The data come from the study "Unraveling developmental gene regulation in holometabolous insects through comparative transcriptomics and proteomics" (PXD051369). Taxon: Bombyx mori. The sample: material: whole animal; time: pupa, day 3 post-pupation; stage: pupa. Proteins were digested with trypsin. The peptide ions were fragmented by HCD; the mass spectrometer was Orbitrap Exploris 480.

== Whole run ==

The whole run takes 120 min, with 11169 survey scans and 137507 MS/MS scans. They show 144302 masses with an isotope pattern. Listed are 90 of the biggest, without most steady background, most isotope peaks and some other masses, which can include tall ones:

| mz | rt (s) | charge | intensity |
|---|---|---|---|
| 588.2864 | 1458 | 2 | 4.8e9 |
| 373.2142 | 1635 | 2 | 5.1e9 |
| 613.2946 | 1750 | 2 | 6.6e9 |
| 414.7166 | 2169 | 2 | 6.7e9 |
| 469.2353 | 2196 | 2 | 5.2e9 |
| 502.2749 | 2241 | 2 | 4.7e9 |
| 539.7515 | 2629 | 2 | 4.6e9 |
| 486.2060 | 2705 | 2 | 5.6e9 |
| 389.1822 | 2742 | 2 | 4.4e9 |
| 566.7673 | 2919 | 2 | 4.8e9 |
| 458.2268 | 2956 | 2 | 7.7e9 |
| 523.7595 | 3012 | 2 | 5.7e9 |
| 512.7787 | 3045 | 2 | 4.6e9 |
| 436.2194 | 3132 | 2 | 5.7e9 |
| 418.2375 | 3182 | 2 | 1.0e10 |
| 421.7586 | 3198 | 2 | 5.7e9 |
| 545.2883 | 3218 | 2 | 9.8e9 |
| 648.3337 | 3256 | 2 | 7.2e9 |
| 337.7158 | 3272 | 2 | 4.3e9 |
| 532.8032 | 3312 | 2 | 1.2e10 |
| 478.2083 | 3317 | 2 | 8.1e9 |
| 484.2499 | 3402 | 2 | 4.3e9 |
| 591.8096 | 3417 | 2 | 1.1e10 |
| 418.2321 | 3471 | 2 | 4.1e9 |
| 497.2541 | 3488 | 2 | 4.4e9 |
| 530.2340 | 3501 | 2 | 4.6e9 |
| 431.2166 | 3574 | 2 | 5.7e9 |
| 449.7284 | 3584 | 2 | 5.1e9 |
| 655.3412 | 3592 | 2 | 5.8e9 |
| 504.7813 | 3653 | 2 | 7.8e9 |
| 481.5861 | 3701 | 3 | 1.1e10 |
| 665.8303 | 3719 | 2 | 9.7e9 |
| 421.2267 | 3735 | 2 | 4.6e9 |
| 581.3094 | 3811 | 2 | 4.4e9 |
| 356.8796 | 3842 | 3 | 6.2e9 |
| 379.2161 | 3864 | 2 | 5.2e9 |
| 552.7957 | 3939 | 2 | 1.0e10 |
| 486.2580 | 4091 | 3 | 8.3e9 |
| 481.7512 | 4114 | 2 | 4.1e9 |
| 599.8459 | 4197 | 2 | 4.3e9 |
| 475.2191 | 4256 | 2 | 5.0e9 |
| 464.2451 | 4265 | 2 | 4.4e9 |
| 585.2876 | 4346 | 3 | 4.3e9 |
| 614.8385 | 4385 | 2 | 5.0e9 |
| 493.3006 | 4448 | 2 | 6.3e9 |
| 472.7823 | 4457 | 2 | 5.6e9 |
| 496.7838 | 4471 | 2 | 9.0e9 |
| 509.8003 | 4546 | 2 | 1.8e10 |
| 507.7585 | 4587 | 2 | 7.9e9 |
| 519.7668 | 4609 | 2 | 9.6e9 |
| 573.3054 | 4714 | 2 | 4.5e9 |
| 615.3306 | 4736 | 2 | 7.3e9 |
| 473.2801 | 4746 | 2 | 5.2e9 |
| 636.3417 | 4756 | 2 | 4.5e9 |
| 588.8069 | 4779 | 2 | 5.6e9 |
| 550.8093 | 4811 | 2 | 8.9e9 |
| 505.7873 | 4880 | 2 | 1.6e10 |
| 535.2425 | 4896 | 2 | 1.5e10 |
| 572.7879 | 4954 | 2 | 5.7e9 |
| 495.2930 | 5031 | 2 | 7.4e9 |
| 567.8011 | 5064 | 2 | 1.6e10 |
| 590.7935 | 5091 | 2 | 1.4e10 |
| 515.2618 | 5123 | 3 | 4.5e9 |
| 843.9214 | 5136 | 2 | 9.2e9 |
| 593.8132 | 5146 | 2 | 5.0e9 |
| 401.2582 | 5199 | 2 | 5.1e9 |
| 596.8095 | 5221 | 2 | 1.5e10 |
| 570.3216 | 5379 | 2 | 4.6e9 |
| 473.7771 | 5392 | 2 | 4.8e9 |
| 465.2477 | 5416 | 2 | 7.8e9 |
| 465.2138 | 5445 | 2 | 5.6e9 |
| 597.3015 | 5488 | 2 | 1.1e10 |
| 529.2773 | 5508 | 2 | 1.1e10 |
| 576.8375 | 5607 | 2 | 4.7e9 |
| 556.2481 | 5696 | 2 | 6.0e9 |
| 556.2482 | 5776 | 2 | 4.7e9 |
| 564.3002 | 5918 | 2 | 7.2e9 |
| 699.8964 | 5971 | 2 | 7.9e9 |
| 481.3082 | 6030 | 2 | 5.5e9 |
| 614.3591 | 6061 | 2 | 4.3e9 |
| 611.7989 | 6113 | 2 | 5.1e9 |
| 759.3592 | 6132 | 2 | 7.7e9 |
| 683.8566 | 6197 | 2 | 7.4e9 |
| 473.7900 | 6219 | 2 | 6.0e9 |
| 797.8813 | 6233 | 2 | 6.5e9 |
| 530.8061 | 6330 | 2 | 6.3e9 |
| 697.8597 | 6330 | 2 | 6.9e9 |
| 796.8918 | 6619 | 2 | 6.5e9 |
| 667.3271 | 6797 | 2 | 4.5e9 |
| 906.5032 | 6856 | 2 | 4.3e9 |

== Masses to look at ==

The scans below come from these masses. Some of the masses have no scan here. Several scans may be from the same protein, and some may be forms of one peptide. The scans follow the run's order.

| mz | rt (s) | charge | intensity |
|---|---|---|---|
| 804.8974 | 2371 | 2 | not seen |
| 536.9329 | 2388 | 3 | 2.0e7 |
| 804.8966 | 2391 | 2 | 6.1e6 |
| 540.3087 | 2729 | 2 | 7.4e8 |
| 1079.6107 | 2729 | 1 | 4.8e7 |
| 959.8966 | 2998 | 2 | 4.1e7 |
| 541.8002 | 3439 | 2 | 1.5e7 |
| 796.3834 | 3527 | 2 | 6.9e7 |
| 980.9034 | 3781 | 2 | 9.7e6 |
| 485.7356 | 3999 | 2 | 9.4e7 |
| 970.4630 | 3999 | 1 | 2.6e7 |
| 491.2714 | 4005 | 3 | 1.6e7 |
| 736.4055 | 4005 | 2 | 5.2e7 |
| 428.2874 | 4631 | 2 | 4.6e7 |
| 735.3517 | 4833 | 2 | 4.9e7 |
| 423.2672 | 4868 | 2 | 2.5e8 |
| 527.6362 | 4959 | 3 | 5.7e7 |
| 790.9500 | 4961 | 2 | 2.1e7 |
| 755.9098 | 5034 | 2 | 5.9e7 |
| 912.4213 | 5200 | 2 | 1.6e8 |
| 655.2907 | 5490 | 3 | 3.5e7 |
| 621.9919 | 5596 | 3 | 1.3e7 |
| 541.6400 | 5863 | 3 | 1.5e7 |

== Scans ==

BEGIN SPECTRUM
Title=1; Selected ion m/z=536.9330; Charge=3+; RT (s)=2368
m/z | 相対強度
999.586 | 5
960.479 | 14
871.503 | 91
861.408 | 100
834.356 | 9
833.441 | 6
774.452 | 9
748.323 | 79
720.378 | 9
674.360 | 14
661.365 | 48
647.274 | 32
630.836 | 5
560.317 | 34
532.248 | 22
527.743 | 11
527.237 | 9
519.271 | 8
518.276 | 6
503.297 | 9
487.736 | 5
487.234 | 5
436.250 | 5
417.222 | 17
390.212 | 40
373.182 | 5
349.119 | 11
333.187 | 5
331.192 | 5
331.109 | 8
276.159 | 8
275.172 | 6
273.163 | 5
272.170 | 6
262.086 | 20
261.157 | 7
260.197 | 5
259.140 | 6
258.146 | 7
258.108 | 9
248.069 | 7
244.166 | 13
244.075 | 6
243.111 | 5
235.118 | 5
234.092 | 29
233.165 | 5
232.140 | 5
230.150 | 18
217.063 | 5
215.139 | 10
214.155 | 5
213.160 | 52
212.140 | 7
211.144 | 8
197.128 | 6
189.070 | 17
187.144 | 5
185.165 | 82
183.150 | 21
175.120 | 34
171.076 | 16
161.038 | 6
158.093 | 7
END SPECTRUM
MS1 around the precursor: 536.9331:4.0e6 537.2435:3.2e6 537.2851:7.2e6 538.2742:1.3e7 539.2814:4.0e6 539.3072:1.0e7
Plausible peptides:
1. C(+57.02)TSC(+57.02)TKPITGIGGTR	near certain, 99%
Source protein: LIM zinc-binding domain-containing protein (A0A8R1WJG5)
Ion assignments:
  175.12 y1
  333.19 y3
  390.21 y4
  503.30 y5
  560.32 y6
  661.37 y7
  774.45 y8
  871.50 y9
  436.25 y9++
  999.59 y10
  630.84 y12++
  674.36 y13++
  262.09 b2
  349.12 b3
  158.09 y1-NH3
  259.14 y2-NH3
  373.18 y4-NH3
  244.08 b2-H2O
  331.11 b3-H2O
  234.09 a2
  487.23 internal-C(+57.02)TKP

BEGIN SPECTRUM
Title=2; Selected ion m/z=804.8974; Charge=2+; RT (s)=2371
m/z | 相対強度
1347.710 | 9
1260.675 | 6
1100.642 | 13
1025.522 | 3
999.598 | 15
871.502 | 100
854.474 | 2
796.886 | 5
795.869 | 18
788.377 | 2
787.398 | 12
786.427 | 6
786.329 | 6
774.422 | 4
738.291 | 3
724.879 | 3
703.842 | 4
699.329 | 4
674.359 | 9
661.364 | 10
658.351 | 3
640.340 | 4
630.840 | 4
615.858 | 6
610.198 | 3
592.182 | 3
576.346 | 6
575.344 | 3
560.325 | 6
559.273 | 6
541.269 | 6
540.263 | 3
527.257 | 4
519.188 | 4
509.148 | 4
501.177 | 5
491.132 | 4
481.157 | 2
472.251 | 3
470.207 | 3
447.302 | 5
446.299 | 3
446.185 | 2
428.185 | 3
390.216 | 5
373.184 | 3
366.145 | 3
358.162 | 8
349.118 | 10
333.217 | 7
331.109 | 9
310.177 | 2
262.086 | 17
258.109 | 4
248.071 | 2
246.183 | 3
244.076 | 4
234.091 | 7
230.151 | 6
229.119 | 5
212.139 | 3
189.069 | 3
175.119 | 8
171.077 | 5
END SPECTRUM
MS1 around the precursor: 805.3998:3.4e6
The same neutral mass as scan 1, in a different charge state and at about the same time. Recurring here: that scan's b2, b3, y1, y7, y9, y10, y12++ and y13++.
Plausible peptides:
1. C(+57.02)TSC(+57.02)TKPITGIGGTR	near certain, 99%
Source protein: LIM zinc-binding domain-containing protein (A0A8R1WJG5)
Ion assignments:
  175.12 y1
  661.36 y7
  871.50 y9
  999.60 y10
  1100.64 y11
  1260.68 y12
  630.84 y12++
  1347.71 y13
  674.36 y13++
  724.88 y14++
  262.09 b2
  349.12 b3
  509.15 b4
  610.20 b5
  738.29 b6
  373.18 y4-NH3
  854.47 y9-NH3
  244.08 b2-H2O
  331.11 b3-H2O
  592.18 b5-H2O
  234.09 a2
  481.16 a4
  212.14 internal-TK-H2O
  230.15 internal-TK
  248.07 internal-SC(+57.02)

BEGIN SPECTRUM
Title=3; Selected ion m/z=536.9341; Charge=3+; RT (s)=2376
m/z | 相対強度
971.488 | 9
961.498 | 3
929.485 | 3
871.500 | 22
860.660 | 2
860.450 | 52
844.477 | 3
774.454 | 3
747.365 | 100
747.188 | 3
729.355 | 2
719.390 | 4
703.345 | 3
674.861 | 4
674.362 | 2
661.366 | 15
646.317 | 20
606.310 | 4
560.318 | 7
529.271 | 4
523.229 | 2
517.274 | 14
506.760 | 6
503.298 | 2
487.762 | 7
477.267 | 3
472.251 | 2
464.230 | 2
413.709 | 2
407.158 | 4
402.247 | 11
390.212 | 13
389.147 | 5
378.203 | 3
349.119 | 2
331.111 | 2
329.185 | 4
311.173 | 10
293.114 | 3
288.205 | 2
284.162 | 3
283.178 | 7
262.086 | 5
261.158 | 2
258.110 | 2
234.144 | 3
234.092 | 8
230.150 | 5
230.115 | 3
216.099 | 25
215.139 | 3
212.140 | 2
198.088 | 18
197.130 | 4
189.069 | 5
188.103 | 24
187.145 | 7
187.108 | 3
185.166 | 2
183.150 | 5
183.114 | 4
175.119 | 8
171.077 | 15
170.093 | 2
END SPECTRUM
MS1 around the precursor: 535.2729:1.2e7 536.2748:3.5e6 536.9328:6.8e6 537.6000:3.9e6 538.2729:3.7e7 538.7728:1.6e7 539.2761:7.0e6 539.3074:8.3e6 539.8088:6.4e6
The same neutral mass as scan 2, at another charge and at about the same time. Recurring here: scan 2's b2, b3, y1, y7, y9 and y13++.
Plausible peptides:
1. C(+57.02)TSC(+57.02)TKPITGIGGTR	near certain, 99%
Source protein: LIM zinc-binding domain-containing protein (A0A8R1WJG5)
Ion assignments:
  175.12 y1
  390.21 y4
  503.30 y5
  560.32 y6
  661.37 y7
  774.45 y8
  871.50 y9
  674.36 y13++
  262.09 b2
  349.12 b3
  331.11 b3-H2O
  234.09 a2

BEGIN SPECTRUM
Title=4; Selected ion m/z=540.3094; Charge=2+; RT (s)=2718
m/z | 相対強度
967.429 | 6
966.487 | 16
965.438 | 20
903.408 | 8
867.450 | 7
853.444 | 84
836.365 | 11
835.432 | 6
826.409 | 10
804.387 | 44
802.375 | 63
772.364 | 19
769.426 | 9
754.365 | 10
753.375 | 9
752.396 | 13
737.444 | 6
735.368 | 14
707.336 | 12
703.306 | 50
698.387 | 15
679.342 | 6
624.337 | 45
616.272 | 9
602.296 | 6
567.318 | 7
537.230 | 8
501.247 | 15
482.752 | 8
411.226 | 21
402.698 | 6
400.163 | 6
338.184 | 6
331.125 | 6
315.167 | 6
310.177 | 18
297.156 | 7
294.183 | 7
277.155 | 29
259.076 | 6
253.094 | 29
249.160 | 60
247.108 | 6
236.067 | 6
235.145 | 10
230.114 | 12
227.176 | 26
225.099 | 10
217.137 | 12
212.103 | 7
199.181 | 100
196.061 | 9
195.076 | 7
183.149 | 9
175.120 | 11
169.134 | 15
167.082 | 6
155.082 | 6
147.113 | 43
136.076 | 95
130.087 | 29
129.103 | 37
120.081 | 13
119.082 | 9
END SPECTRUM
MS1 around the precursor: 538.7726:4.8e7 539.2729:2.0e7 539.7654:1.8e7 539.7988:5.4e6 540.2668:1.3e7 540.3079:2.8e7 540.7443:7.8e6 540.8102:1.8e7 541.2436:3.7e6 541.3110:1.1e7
Plausible peptides:
1. IITQGGVTYK	near certain, 99%
Source protein: LIM zinc-binding domain-containing protein (A0A8R1WJG5)
Ion assignments:
  147.11 y1
  310.18 y2
  411.23 y3
  567.32 y5
  624.34 y6
  752.40 y7
  853.44 y8
  227.18 b2
  129.10 y1-H2O
  130.09 y1-NH3
  735.37 y7-NH3
  835.43 y8-H2O
  199.18 a2
  212.10 internal-TQ-H2O
  230.11 internal-TQ
  315.17 internal-GGVT
  136.08 imm(Y)

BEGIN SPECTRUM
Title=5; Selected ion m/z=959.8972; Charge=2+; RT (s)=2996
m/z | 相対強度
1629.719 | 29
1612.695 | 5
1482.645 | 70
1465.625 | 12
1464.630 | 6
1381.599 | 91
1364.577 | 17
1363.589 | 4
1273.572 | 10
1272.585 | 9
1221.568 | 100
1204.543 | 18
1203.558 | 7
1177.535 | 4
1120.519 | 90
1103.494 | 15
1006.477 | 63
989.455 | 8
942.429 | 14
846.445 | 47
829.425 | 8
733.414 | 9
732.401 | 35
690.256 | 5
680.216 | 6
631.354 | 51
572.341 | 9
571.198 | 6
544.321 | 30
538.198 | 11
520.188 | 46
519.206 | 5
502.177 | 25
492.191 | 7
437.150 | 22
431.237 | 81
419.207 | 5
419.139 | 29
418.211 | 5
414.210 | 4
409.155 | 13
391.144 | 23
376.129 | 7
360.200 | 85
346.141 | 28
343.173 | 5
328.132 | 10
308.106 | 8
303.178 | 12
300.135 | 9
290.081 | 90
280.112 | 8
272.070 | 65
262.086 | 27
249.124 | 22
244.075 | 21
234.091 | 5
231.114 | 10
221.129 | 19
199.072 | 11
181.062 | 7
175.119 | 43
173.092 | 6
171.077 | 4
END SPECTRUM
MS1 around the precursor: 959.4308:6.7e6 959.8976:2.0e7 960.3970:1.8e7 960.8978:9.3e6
Plausible peptides:
1. EC(+57.02)FTC(+57.02)TNC(+57.02)NTSLAGQR	near certain, 99%
Source protein: LIM zinc-binding domain-containing protein (A0A8R1WJG5)
Ion assignments:
  175.12 y1
  303.18 y2
  360.20 y3
  431.24 y4
  544.32 y5
  631.35 y6
  732.40 y7
  846.45 y8
  1006.48 y9
  1120.52 y10
  1221.57 y11
  1381.60 y12
  1482.65 y13
  1629.72 y14
  290.08 b2
  437.15 b3
  538.20 b4
  343.17 y3-NH3
  414.21 y4-NH3
  829.43 y8-NH3
  989.46 y9-NH3
  1103.49 y10-NH3
  1203.56 y11-H2O
  1204.54 y11-NH3
  1363.59 y12-H2O
  1364.58 y12-NH3
  1464.63 y13-H2O
  1465.63 y13-NH3
  1612.70 y14-NH3
  272.07 b2-H2O
  419.14 b3-H2O
  520.19 b4-H2O
  680.22 b5-H2O
  262.09 a2
  409.16 a3
  221.13 internal-FT-CO
  231.11 internal-FT-H2O
  249.12 internal-FT
  280.11 internal-C(+57.02)F-CO
  308.11 internal-C(+57.02)F
  376.13 internal-C(+57.02)TN

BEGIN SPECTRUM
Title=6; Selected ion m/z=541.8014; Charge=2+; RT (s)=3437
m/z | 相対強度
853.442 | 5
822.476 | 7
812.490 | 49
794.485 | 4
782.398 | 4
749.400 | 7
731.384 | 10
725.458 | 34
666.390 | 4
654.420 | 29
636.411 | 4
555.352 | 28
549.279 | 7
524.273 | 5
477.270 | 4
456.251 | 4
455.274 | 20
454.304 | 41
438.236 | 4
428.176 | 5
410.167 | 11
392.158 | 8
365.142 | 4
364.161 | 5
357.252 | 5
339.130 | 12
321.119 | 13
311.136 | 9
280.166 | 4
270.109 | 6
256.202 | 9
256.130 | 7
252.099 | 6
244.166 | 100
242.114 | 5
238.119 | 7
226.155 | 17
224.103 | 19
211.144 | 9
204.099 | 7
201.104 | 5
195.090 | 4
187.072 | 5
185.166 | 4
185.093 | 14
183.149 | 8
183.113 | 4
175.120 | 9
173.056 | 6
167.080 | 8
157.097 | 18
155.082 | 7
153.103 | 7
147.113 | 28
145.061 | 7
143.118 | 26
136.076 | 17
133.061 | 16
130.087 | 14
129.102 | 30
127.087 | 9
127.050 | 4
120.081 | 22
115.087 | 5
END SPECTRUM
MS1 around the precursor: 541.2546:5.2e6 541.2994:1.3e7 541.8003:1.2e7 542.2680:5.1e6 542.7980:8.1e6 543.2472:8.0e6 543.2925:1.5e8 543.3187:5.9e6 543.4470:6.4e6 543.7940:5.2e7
Plausible peptides:
1. DGPSAVTPLPK as its M+1 isotope	near certain, 99%
Source protein: Programmed cell death protein 4 (A0A8R2M764)
Ion assignments:
  147.11 y1
  244.17 y2
  357.25 y3
  454.30 y4
  555.35 y5
  654.42 y6
  725.46 y7
  812.49 y8
  455.27 y9++
  173.06 b2
  270.11 b3
  428.18 b5
  129.10 y1-H2O
  130.09 y1-NH3
  226.16 y2-H2O
  636.41 y6-H2O
  794.49 y8-H2O
  252.10 b3-H2O
  339.13 b4-H2O
  410.17 b5-H2O
  145.06 a2
  242.11 a3
  127.09 internal-GP-CO
  155.08 internal-GP
  157.10 internal-PS-CO
  167.08 internal-PS-H2O
  183.15 internal-PL-CO
  185.09 internal-PS
  211.14 internal-PL
  238.12 internal-PSA-H2O
  256.13 internal-PSA

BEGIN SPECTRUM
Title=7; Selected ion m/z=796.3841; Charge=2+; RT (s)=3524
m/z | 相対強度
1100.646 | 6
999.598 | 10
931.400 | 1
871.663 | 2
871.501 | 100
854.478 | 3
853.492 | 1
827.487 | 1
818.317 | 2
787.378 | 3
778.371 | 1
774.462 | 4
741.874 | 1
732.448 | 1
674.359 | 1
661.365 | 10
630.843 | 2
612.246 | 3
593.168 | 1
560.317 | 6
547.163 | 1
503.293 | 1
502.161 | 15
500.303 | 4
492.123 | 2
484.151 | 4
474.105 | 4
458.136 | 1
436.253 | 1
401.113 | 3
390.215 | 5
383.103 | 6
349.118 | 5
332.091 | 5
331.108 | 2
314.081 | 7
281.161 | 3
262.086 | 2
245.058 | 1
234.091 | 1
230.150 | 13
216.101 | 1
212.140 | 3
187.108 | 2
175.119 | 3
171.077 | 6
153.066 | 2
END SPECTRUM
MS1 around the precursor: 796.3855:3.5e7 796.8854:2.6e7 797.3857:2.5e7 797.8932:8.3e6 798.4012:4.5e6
Against scan 1, this peptide measures about 17.02 Da lighter. Shared peaks include scan 1's y5, y6, y7, y9, y9++, y10, y12++ and y13++. Moved by the same mass: that scan's b2 to 245.06, b3 to 332.09.
Plausible peptides:
1. C(+39.99)TSC(+57.02)TKPITGIGGTR	likely, 75%
Source protein: LIM zinc-binding domain-containing protein (A0A8R1WJG5), if the peptide is right
Ion assignments:
  175.12 y1
  390.22 y4
  503.29 y5
  560.32 y6
  661.37 y7
  871.50 y9
  436.25 y9++
  999.60 y10
  500.30 y10++
  1100.65 y11
  630.84 y12++
  674.36 y13++
  245.06 b2
  332.09 b3
  492.12 b4
  593.17 b5
  818.32 b7
  931.40 b8
  853.49 y9-H2O
  854.48 y9-NH3
  314.08 b3-H2O
  787.38 precursor-H2O++
  212.14 internal-TK-H2O
  230.15 internal-TK
  234.09 internal-C(+57.02)T-CO
  262.09 internal-C(+57.02)T
  331.11 internal-TSC(+57.02)-H2O
  349.12 internal-TSC(+57.02)

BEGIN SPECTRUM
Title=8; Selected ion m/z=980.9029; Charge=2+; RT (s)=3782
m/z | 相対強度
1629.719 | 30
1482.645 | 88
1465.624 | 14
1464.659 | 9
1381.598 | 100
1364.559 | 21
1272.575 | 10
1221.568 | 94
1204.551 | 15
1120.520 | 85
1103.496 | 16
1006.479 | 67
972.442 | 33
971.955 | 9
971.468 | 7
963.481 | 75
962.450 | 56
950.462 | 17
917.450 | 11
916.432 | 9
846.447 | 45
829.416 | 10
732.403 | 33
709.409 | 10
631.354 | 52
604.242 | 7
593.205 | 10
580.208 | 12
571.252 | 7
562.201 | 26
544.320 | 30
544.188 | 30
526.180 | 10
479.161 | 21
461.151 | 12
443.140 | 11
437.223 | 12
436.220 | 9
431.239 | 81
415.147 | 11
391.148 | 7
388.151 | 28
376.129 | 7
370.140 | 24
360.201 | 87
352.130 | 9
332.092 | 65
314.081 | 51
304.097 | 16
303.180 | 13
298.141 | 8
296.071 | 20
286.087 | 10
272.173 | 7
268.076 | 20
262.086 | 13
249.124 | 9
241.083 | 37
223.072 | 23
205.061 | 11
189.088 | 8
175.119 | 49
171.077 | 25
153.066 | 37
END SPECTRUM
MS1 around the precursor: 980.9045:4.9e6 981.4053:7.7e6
Relative to scan 5, this peptide measures about 42.01 Da heavier. Shared peaks include scan 5's y7, y8, y9, y10, y11, y12, y13 and y14. Moved by the same mass: that scan's b2 to 332.09, b3 to 479.16, b4 to 580.21.
Plausible peptides:
1. (+42.01)-EC(+57.02)FTC(+57.02)TNC(+57.02)NTSLAGQR	very likely, 85%
Source protein: LIM zinc-binding domain-containing protein (A0A8R1WJG5)
Ion assignments:
  175.12 y1
  303.18 y2
  360.20 y3
  431.24 y4
  544.32 y5
  631.35 y6
  732.40 y7
  846.45 y8
  1006.48 y9
  1120.52 y10
  1221.57 y11
  1381.60 y12
  1482.65 y13
  1629.72 y14
  332.09 b2
  479.16 b3
  580.21 b4
  829.42 y8-NH3
  1103.50 y10-NH3
  1204.55 y11-NH3
  1465.62 y13-NH3
  314.08 b2-H2O
  461.15 b3-H2O
  562.20 b4-H2O
  304.10 a2
  171.08 internal-TS-H2O
  189.09 internal-TS
  249.12 internal-FT
  262.09 internal-TC(+57.02)
  376.13 internal-C(+57.02)TN

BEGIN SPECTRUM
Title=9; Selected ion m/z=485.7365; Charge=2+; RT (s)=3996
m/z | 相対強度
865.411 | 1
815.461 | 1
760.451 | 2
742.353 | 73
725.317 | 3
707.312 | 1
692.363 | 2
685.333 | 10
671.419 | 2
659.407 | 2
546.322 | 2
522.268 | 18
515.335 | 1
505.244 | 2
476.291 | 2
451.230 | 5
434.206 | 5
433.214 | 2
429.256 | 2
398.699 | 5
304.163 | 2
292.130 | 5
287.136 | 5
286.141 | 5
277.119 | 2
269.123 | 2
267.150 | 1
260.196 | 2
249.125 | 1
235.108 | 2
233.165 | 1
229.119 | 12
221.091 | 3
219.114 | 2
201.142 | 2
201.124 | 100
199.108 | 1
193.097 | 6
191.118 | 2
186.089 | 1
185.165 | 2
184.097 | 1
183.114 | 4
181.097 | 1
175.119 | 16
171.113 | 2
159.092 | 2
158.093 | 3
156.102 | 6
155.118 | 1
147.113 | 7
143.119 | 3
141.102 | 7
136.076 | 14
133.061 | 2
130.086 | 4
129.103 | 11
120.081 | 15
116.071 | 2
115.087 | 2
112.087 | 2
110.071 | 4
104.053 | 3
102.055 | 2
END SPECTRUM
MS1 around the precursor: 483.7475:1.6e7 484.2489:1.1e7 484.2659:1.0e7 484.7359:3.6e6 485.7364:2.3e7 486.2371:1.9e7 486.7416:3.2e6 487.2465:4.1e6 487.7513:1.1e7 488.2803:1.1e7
Plausible peptides:
1. DIGYAFER	near certain, 99%
Source protein: Programmed cell death protein 4 (A0A8R2M764)
Ion assignments:
  175.12 y1
  304.16 y2
  451.23 y3
  522.27 y4
  685.33 y5
  742.35 y6
  229.12 b2
  286.14 b3
  158.09 y1-NH3
  287.14 y2-NH3
  434.21 y3-NH3
  505.24 y4-NH3
  201.12 a2
  143.12 internal-IG-CO
  171.11 internal-IG
  191.12 internal-AF-CO
  193.10 internal-GY-CO
  219.11 internal-AF
  221.09 internal-GY
  235.11 internal-YA
  249.13 internal-FE-CO
  277.12 internal-FE
  292.13 internal-GYA
  102.06 imm(E)
  112.09 imm(R-NH3)
  120.08 imm(F)
  136.08 imm(Y)

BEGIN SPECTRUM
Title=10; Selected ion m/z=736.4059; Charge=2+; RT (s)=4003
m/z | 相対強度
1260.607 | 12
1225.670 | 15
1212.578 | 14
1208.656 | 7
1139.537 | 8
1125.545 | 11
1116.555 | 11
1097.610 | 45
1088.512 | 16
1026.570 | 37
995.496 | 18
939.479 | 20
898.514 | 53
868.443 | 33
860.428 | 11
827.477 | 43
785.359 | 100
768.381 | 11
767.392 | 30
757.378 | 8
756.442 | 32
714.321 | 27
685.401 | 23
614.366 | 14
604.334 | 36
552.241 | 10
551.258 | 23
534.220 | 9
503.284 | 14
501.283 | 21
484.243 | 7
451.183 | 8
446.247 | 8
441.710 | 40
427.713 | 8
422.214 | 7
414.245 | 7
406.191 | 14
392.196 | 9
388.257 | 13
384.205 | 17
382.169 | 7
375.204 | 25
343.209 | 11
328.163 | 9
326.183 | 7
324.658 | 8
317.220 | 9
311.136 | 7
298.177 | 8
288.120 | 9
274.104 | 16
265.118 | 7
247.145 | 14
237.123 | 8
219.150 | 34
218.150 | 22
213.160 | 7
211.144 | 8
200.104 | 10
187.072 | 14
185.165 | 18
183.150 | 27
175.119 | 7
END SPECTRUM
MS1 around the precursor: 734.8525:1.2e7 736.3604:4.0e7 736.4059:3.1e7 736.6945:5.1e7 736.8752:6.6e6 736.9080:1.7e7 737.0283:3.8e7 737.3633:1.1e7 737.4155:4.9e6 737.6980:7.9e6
Plausible peptides:
1. FVQAQAAAALSAPAR	near certain, 99%
Source protein: Programmed cell death protein 4 (A0A8R2M764)
Ion assignments:
  175.12 y1
  343.21 y3
  414.25 y4
  501.28 y5
  614.37 y6
  685.40 y7
  756.44 y8
  827.48 y9
  898.51 y10
  1026.57 y11
  1097.61 y12
  1225.67 y13
  247.15 b2
  375.20 b3
  326.18 y3-NH3
  604.33 y13-H2O++
  1208.66 b13-H2O
  219.15 a2
  328.16 internal-QAQ

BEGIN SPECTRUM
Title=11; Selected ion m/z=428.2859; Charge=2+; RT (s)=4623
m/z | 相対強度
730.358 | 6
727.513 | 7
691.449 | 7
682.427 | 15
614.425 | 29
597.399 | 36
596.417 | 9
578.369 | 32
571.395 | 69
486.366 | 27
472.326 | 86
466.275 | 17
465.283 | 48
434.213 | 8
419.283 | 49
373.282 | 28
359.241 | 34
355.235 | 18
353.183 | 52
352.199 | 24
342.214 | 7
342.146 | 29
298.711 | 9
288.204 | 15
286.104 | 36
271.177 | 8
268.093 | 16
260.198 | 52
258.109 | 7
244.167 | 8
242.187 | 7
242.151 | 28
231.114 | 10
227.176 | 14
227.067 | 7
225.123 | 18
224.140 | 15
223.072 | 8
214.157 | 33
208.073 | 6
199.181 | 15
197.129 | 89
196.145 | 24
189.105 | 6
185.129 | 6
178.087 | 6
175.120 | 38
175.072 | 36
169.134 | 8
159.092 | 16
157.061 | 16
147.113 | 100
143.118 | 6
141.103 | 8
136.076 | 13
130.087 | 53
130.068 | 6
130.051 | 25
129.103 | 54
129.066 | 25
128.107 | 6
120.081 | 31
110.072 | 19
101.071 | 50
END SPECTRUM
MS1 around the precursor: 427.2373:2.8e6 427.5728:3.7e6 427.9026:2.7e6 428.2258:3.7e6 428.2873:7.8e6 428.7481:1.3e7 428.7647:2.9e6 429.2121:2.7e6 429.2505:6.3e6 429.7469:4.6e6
Plausible peptides:
1. QIQLLLK	near certain, 98%
Source protein: Programmed cell death protein 4 (A0A8R2M764)
Ion assignments:
  147.11 y1
  260.20 y2
  373.28 y3
  486.37 y4
  614.43 y5
  727.51 y6
  242.15 b2
  129.10 y1-H2O
  130.09 y1-NH3
  242.19 y2-H2O
  597.40 y5-NH3
  224.14 b2-H2O
  225.12 b2-NH3
  352.20 b3-H2O
  353.18 b3-NH3
  465.28 b4-H2O
  578.37 b5-H2O
  691.45 b6-H2O
  101.07 a1
  214.16 a2
  342.21 a3
  419.28 precursor-H2O++
  199.18 internal-LL-CO
  227.18 internal-LL
  355.24 internal-IQL

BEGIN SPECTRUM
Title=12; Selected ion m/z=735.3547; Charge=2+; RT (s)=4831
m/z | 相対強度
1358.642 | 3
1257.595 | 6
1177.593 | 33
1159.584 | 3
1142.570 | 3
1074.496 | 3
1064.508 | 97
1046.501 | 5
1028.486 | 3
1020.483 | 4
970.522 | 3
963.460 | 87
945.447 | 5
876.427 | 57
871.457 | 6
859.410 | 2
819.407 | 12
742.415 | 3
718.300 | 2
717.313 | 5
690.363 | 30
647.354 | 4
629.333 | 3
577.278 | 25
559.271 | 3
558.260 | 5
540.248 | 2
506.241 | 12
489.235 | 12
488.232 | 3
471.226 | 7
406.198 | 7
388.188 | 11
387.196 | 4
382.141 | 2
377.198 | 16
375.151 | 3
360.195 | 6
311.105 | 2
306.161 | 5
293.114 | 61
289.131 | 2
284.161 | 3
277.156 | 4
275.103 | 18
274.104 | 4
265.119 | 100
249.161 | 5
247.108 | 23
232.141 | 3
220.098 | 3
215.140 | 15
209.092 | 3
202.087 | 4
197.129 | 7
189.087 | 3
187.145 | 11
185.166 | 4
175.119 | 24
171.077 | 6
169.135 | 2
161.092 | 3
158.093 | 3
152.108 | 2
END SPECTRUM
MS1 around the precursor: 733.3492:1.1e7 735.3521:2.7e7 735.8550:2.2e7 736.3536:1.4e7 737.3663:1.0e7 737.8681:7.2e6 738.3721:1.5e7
Plausible peptides:
1. EYLTSGELAEAMR	near certain, 99%
Source protein: Programmed cell death protein 4 (A0A8R2M764)
Ion assignments:
  175.12 y1
  306.16 y2
  377.20 y3
  506.24 y4
  577.28 y5
  690.36 y6
  819.41 y7
  876.43 y8
  963.46 y9
  1064.51 y10
  1177.59 y11
  293.11 b2
  406.20 b3
  158.09 y1-NH3
  289.13 y2-NH3
  488.23 y4-H2O
  559.27 y5-H2O
  945.45 y9-H2O
  1046.50 y10-H2O
  1159.58 y11-H2O
  275.10 b2-H2O
  388.19 b3-H2O
  489.24 b4-H2O
  265.12 a2
  161.09 internal-TS-CO
  171.08 internal-TS-H2O
  187.15 internal-LT-CO
  189.09 internal-TS
  197.13 internal-LT-H2O
  215.14 internal-LT
  249.16 internal-YL-CO
  274.10 internal-SGE
  277.16 internal-YL
  375.15 internal-TSGE

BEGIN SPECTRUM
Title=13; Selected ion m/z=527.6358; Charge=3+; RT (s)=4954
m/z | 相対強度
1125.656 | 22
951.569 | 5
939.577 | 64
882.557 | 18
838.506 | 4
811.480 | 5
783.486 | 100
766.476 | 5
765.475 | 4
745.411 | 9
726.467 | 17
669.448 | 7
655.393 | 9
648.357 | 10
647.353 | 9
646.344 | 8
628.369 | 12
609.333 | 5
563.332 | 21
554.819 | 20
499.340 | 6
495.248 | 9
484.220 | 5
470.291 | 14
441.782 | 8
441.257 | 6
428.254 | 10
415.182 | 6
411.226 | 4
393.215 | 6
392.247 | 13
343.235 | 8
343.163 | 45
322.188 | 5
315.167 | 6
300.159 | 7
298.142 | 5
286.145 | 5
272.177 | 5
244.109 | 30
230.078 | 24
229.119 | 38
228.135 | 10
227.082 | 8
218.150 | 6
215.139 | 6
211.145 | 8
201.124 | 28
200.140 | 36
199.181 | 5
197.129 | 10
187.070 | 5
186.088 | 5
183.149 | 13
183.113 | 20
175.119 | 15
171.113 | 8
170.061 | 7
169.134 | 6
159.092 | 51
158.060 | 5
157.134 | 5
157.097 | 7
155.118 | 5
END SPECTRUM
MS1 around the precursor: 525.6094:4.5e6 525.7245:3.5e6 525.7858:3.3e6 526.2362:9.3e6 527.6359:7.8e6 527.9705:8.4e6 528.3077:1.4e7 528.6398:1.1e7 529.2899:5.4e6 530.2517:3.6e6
Plausible peptides:
1. LDNIWGVGGGIRPVK	near certain, 99%
Source protein: Programmed cell death protein 4 (A0A8R2M764)
Ion assignments:
  343.24 y3
  499.34 y4
  669.45 y6
  726.47 y7
  783.49 y8
  392.25 y8++
  882.56 y9
  441.78 y9++
  939.58 y10
  470.29 y10++
  1125.66 y11
  563.33 y11++
  229.12 b2
  343.16 b3
  554.82 y11-NH3++
  201.12 a2
  315.17 a3
  157.10 internal-GV
  169.13 internal-PV-CO
  171.11 internal-GI
  197.13 internal-PV
  200.14 internal-NI-CO
  228.14 internal-NI
  230.08 internal-DN
  244.11 internal-WG
  159.09 imm(W)

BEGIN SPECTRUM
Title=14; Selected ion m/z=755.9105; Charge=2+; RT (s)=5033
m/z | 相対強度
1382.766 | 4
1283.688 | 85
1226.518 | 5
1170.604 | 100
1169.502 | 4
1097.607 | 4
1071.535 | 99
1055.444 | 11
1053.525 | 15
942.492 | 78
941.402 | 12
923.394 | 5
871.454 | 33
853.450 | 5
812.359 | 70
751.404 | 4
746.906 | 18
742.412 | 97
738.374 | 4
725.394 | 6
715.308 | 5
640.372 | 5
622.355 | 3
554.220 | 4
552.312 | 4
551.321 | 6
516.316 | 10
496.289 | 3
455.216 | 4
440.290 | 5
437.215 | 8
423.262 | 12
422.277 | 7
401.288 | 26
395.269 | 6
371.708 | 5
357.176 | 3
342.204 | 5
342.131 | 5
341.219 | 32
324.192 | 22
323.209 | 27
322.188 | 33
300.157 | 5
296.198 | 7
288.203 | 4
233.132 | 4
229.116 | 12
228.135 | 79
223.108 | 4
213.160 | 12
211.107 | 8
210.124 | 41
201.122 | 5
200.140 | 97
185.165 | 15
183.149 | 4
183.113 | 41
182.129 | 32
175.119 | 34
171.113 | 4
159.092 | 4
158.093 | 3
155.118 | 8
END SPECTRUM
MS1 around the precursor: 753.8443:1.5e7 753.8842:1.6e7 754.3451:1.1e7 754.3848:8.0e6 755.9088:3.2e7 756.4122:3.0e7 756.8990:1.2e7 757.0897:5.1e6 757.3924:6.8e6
Plausible peptides:
1. QVIVEAEPEDIIR	near certain, 99%
Source protein: Programmed cell death protein 4 (A0A8R2M764)
Ion assignments:
  175.12 y1
  288.20 y2
  401.29 y3
  516.32 y4
  742.41 y6
  371.71 y6++
  871.45 y7
  942.49 y8
  1071.54 y9
  1170.60 y10
  1283.69 y11
  1382.77 y12
  228.14 b2
  341.22 b3
  440.29 b4
  640.37 b6
  158.09 y1-NH3
  853.45 y7-H2O
  1053.53 y9-H2O
  210.12 b2-H2O
  211.11 b2-NH3
  323.21 b3-H2O
  324.19 b3-NH3
  422.28 b4-H2O
  423.26 b4-NH3
  551.32 b5-H2O
  622.36 b6-H2O
  751.40 b7-H2O
  200.14 a2
  746.91 precursor-H2O++
  185.17 internal-VI-CO
  213.16 internal-VI
  300.16 internal-VEA
  342.13 internal-PED
  342.20 internal-IVE
  455.22 internal-PEDI

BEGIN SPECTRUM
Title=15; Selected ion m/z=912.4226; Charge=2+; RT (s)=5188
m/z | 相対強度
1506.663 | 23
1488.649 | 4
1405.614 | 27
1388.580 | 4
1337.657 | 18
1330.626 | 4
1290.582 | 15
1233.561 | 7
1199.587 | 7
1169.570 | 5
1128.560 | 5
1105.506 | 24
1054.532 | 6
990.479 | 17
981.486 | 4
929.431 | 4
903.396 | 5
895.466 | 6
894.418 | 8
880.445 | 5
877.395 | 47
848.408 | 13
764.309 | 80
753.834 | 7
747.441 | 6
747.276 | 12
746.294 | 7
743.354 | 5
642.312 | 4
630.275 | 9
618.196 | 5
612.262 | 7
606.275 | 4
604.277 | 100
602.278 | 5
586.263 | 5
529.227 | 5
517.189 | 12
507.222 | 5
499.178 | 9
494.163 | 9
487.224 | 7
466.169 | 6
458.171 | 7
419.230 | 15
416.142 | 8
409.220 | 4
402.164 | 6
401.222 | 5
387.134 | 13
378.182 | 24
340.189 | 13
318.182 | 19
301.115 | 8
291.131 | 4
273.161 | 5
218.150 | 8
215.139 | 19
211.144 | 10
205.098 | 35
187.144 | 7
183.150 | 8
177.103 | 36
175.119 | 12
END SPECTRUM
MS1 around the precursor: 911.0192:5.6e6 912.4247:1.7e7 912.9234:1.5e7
Plausible peptides:
1. GFITDGQDIIC(+57.02)PEC(+57.02)AK	near certain, 99%
Source protein: LIM zinc-binding domain-containing protein (A0A8R1WJG5)
Ion assignments:
  218.15 y2
  378.18 y3
  507.22 y4
  604.28 y5
  764.31 y6
  877.40 y7
  990.48 y8
  1105.51 y9
  1233.56 y10
  1290.58 y11
  1405.61 y12
  1506.66 y13
  753.83 y13++
  205.10 b2
  318.18 b3
  419.23 b4
  586.26 y5-H2O
  746.29 y6-H2O
  747.28 y6-NH3
  487.22 y8-NH3++
  1388.58 y12-NH3
  1488.65 y13-H2O
  401.22 b4-H2O
  929.43 b9-H2O
  177.10 a2
  187.14 internal-IT-CO
  215.14 internal-IT
  301.12 internal-DGQ
  387.13 internal-C(+57.02)PE
  402.16 internal-TDGQ
  416.14 internal-DGQD
  458.17 internal-PEC(+57.02)A

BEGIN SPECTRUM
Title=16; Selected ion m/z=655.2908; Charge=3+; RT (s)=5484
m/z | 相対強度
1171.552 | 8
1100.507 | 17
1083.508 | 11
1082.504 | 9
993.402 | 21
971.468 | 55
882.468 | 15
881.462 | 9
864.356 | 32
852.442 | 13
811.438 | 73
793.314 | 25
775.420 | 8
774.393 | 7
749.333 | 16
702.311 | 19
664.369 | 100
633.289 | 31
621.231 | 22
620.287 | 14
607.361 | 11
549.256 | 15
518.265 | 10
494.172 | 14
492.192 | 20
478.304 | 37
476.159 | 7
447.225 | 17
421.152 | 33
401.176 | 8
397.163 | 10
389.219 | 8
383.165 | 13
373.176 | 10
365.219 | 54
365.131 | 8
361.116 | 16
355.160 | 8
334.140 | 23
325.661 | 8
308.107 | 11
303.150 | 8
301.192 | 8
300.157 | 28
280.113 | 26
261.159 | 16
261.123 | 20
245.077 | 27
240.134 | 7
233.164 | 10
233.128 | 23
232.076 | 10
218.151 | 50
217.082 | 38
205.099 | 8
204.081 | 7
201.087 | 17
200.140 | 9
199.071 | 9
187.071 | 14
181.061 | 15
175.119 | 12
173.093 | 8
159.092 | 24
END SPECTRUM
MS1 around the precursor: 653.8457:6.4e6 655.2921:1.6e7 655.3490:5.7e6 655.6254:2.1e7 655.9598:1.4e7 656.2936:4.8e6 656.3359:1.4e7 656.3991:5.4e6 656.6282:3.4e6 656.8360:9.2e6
Plausible peptides:
1. DEKPYC(+57.02)AEC(+57.02)FGELFAK	near certain, 99%
Source protein: LIM zinc-binding domain-containing protein (A0A8R1WJG5)
Ion assignments:
  218.15 y2
  365.22 y3
  478.30 y4
  664.37 y6
  811.44 y7
  971.47 y8
  1100.51 y9
  1171.55 y10
  245.08 b2
  373.18 b3
  633.29 b5
  793.31 b6
  397.16 b6++
  864.36 b7
  993.40 b8
  200.14 y2-H2O
  1082.50 y9-H2O
  355.16 b3-H2O
  217.08 a2
  173.09 internal-AE-CO
  187.07 internal-GE
  201.09 internal-AE
  204.08 internal-C(+57.02)A-CO
  205.10 internal-FG
  232.08 internal-C(+57.02)A
  233.13 internal-PY-CO
  233.16 internal-LF-CO
  261.12 internal-PY
  261.16 internal-LF
  280.11 internal-C(+57.02)F-CO
  300.16 internal-GEL
  308.11 internal-C(+57.02)F
  334.14 internal-FGE
  361.12 internal-C(+57.02)AE
  365.13 internal-C(+57.02)FG
  389.22 internal-KPY
  421.15 internal-PYC(+57.02)
  447.23 internal-FGEL
  492.19 internal-PYC(+57.02)A
  494.17 internal-EC(+57.02)FG
  518.27 internal-EKPY
  621.23 internal-PYC(+57.02)AE
  1083.51 y9-H2O iso1

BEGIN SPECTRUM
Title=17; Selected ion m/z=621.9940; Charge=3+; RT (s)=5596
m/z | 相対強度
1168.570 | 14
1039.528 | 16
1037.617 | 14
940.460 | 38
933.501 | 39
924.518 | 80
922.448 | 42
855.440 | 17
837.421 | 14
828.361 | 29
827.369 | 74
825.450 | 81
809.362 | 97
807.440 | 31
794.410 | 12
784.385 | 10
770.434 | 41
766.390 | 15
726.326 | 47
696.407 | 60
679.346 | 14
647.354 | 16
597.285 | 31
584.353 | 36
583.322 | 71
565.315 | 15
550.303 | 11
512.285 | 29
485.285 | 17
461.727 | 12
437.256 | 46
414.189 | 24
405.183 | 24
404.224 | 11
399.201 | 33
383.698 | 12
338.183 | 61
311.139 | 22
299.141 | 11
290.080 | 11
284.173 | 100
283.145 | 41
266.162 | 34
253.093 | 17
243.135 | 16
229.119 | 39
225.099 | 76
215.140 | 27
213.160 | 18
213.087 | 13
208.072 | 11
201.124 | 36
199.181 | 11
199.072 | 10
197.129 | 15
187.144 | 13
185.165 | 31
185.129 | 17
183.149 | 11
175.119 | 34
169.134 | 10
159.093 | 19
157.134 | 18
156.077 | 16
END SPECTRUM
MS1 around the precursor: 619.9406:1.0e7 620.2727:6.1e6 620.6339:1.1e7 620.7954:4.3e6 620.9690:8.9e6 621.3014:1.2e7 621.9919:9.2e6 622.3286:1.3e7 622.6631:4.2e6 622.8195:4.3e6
Plausible peptides:
1. SHLVC(+57.02)ETIVEIALDHK	near certain, 99%
Source protein: Programmed cell death protein 4 (A0A8R2M764)
Ion assignments:
  284.17 y2
  399.20 y3
  512.29 y4
  583.32 y5
  696.41 y6
  825.45 y7
  924.52 y8
  225.10 b2
  338.18 b3
  437.26 b4
  597.29 b5
  726.33 b6
  827.37 b7
  414.19 b7++
  940.46 b8
  1039.53 b9
  1168.57 b10
  266.16 y2-H2O
  565.32 y5-H2O
  807.44 y7-H2O
  404.22 y7-H2O++
  809.36 b7-H2O
  405.18 b7-H2O++
  922.45 b8-H2O
  461.73 b8-H2O++
  157.13 internal-IA-CO
  185.13 internal-IA
  185.17 internal-LV-CO
  187.14 internal-TI-CO
  197.13 internal-TI-H2O
  201.12 internal-VE-CO
  213.16 internal-LV
  215.14 internal-TI
  229.12 internal-VE
  243.14 internal-EI
  253.09 internal-DH
  290.08 internal-C(+57.02)E

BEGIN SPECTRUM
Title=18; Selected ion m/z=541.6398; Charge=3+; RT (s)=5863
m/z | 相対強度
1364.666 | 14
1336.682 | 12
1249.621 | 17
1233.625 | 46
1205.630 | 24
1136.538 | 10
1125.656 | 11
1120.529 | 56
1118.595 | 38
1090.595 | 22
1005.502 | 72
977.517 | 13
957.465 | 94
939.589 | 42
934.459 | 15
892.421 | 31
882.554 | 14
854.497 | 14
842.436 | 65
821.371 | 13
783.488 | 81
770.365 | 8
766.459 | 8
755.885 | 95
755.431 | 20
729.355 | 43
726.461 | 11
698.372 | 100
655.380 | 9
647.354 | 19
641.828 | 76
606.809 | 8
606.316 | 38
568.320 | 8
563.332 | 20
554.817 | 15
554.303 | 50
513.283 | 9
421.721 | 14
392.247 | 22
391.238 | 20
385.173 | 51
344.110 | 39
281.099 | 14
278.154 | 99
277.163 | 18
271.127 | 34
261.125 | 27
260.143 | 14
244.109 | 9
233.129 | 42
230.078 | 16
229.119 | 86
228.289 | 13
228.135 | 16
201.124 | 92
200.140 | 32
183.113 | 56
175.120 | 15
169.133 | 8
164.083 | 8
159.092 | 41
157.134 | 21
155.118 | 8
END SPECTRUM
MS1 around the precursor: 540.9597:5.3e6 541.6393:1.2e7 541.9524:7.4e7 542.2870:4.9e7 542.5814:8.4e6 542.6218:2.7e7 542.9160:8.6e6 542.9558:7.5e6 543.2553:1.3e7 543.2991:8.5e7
Compared with scan 13, the neutral mass is about 42.01 Da heavier. Shared peaks include that scan's y7, y8, y8++, y9, y11 and y11++. Shifted by that mass: that scan's b2 to 271.13, b3 to 385.17.
Plausible peptides:
1. (+42.01)-LDNIWGVGGGIRPVK	likely, 65%
Source protein: Programmed cell death protein 4 (A0A8R2M764), if the peptide is right
Ion assignments:
  726.46 y7
  783.49 y8
  392.25 y8++
  882.55 y9
  1125.66 y11
  563.33 y11++
  271.13 b2
  385.17 b3
  766.46 y8-NH3
  554.82 y11-NH3++
  159.09 imm(W)

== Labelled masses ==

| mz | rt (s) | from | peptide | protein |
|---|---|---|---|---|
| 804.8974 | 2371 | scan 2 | C(+57.02)TSC(+57.02)TKPITGIGGTR | LIM zinc-binding domain-containing protein (A0A8R1WJG5) |
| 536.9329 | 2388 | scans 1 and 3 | C(+57.02)TSC(+57.02)TKPITGIGGTR | LIM zinc-binding domain-containing protein (A0A8R1WJG5) |
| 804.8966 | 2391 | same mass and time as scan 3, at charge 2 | C(+57.02)TSC(+57.02)TKPITGIGGTR | LIM zinc-binding domain-containing protein (A0A8R1WJG5) |
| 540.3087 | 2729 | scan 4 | IITQGGVTYK | LIM zinc-binding domain-containing protein (A0A8R1WJG5) |
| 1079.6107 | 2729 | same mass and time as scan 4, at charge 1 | IITQGGVTYK | LIM zinc-binding domain-containing protein (A0A8R1WJG5) |
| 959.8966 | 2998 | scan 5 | EC(+57.02)FTC(+57.02)TNC(+57.02)NTSLAGQR | LIM zinc-binding domain-containing protein (A0A8R1WJG5) |
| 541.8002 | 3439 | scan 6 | DGPSAVTPLPK as its M+1 isotope | Programmed cell death protein 4 (A0A8R2M764) |
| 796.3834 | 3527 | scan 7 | C(+39.99)TSC(+57.02)TKPITGIGGTR (uncertain) | LIM zinc-binding domain-containing protein (A0A8R1WJG5), if the peptide is right |
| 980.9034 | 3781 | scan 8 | (+42.01)-EC(+57.02)FTC(+57.02)TNC(+57.02)NTSLAGQR | LIM zinc-binding domain-containing protein (A0A8R1WJG5) |
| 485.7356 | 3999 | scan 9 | DIGYAFER | Programmed cell death protein 4 (A0A8R2M764) |
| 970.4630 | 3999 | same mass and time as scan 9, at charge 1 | DIGYAFER | Programmed cell death protein 4 (A0A8R2M764) |
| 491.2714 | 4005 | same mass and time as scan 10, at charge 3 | FVQAQAAAALSAPAR | Programmed cell death protein 4 (A0A8R2M764) |
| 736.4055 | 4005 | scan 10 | FVQAQAAAALSAPAR | Programmed cell death protein 4 (A0A8R2M764) |
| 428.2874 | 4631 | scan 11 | QIQLLLK | Programmed cell death protein 4 (A0A8R2M764) |
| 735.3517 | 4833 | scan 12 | EYLTSGELAEAMR | Programmed cell death protein 4 (A0A8R2M764) |
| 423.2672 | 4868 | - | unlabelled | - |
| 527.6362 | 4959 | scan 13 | LDNIWGVGGGIRPVK | Programmed cell death protein 4 (A0A8R2M764) |
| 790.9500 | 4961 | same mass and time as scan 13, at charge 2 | LDNIWGVGGGIRPVK | Programmed cell death protein 4 (A0A8R2M764) |
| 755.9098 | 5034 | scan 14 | QVIVEAEPEDIIR | Programmed cell death protein 4 (A0A8R2M764) |
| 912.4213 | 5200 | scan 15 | GFITDGQDIIC(+57.02)PEC(+57.02)AK | LIM zinc-binding domain-containing protein (A0A8R1WJG5) |
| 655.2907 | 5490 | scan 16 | DEKPYC(+57.02)AEC(+57.02)FGELFAK | LIM zinc-binding domain-containing protein (A0A8R1WJG5) |
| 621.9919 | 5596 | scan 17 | SHLVC(+57.02)ETIVEIALDHK | Programmed cell death protein 4 (A0A8R2M764) |
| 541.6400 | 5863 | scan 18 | (+42.01)-LDNIWGVGGGIRPVK (uncertain) | Programmed cell death protein 4 (A0A8R2M764), if the peptide is right |

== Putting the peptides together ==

- Scans 1, 2, 3, 4, 5, 8, 15 and 16: 5 peptides of LIM zinc-binding domain-containing protein (A0A8R1WJG5). These scans cover residues 432-441, 448-463, 468-483, 485-499 and 526-541 of its 545 residues. Scan 7 may belong here too.
- Scans 6, 9, 10, 11, 12, 13, 14 and 17: 8 peptides of Programmed cell death protein 4 (A0A8R2M764). These scans cover residues 50-60, 124-136, 167-182, 205-212, 248-262, 281-295 and 300-319 of its 443 residues. Scan 18 may belong here too.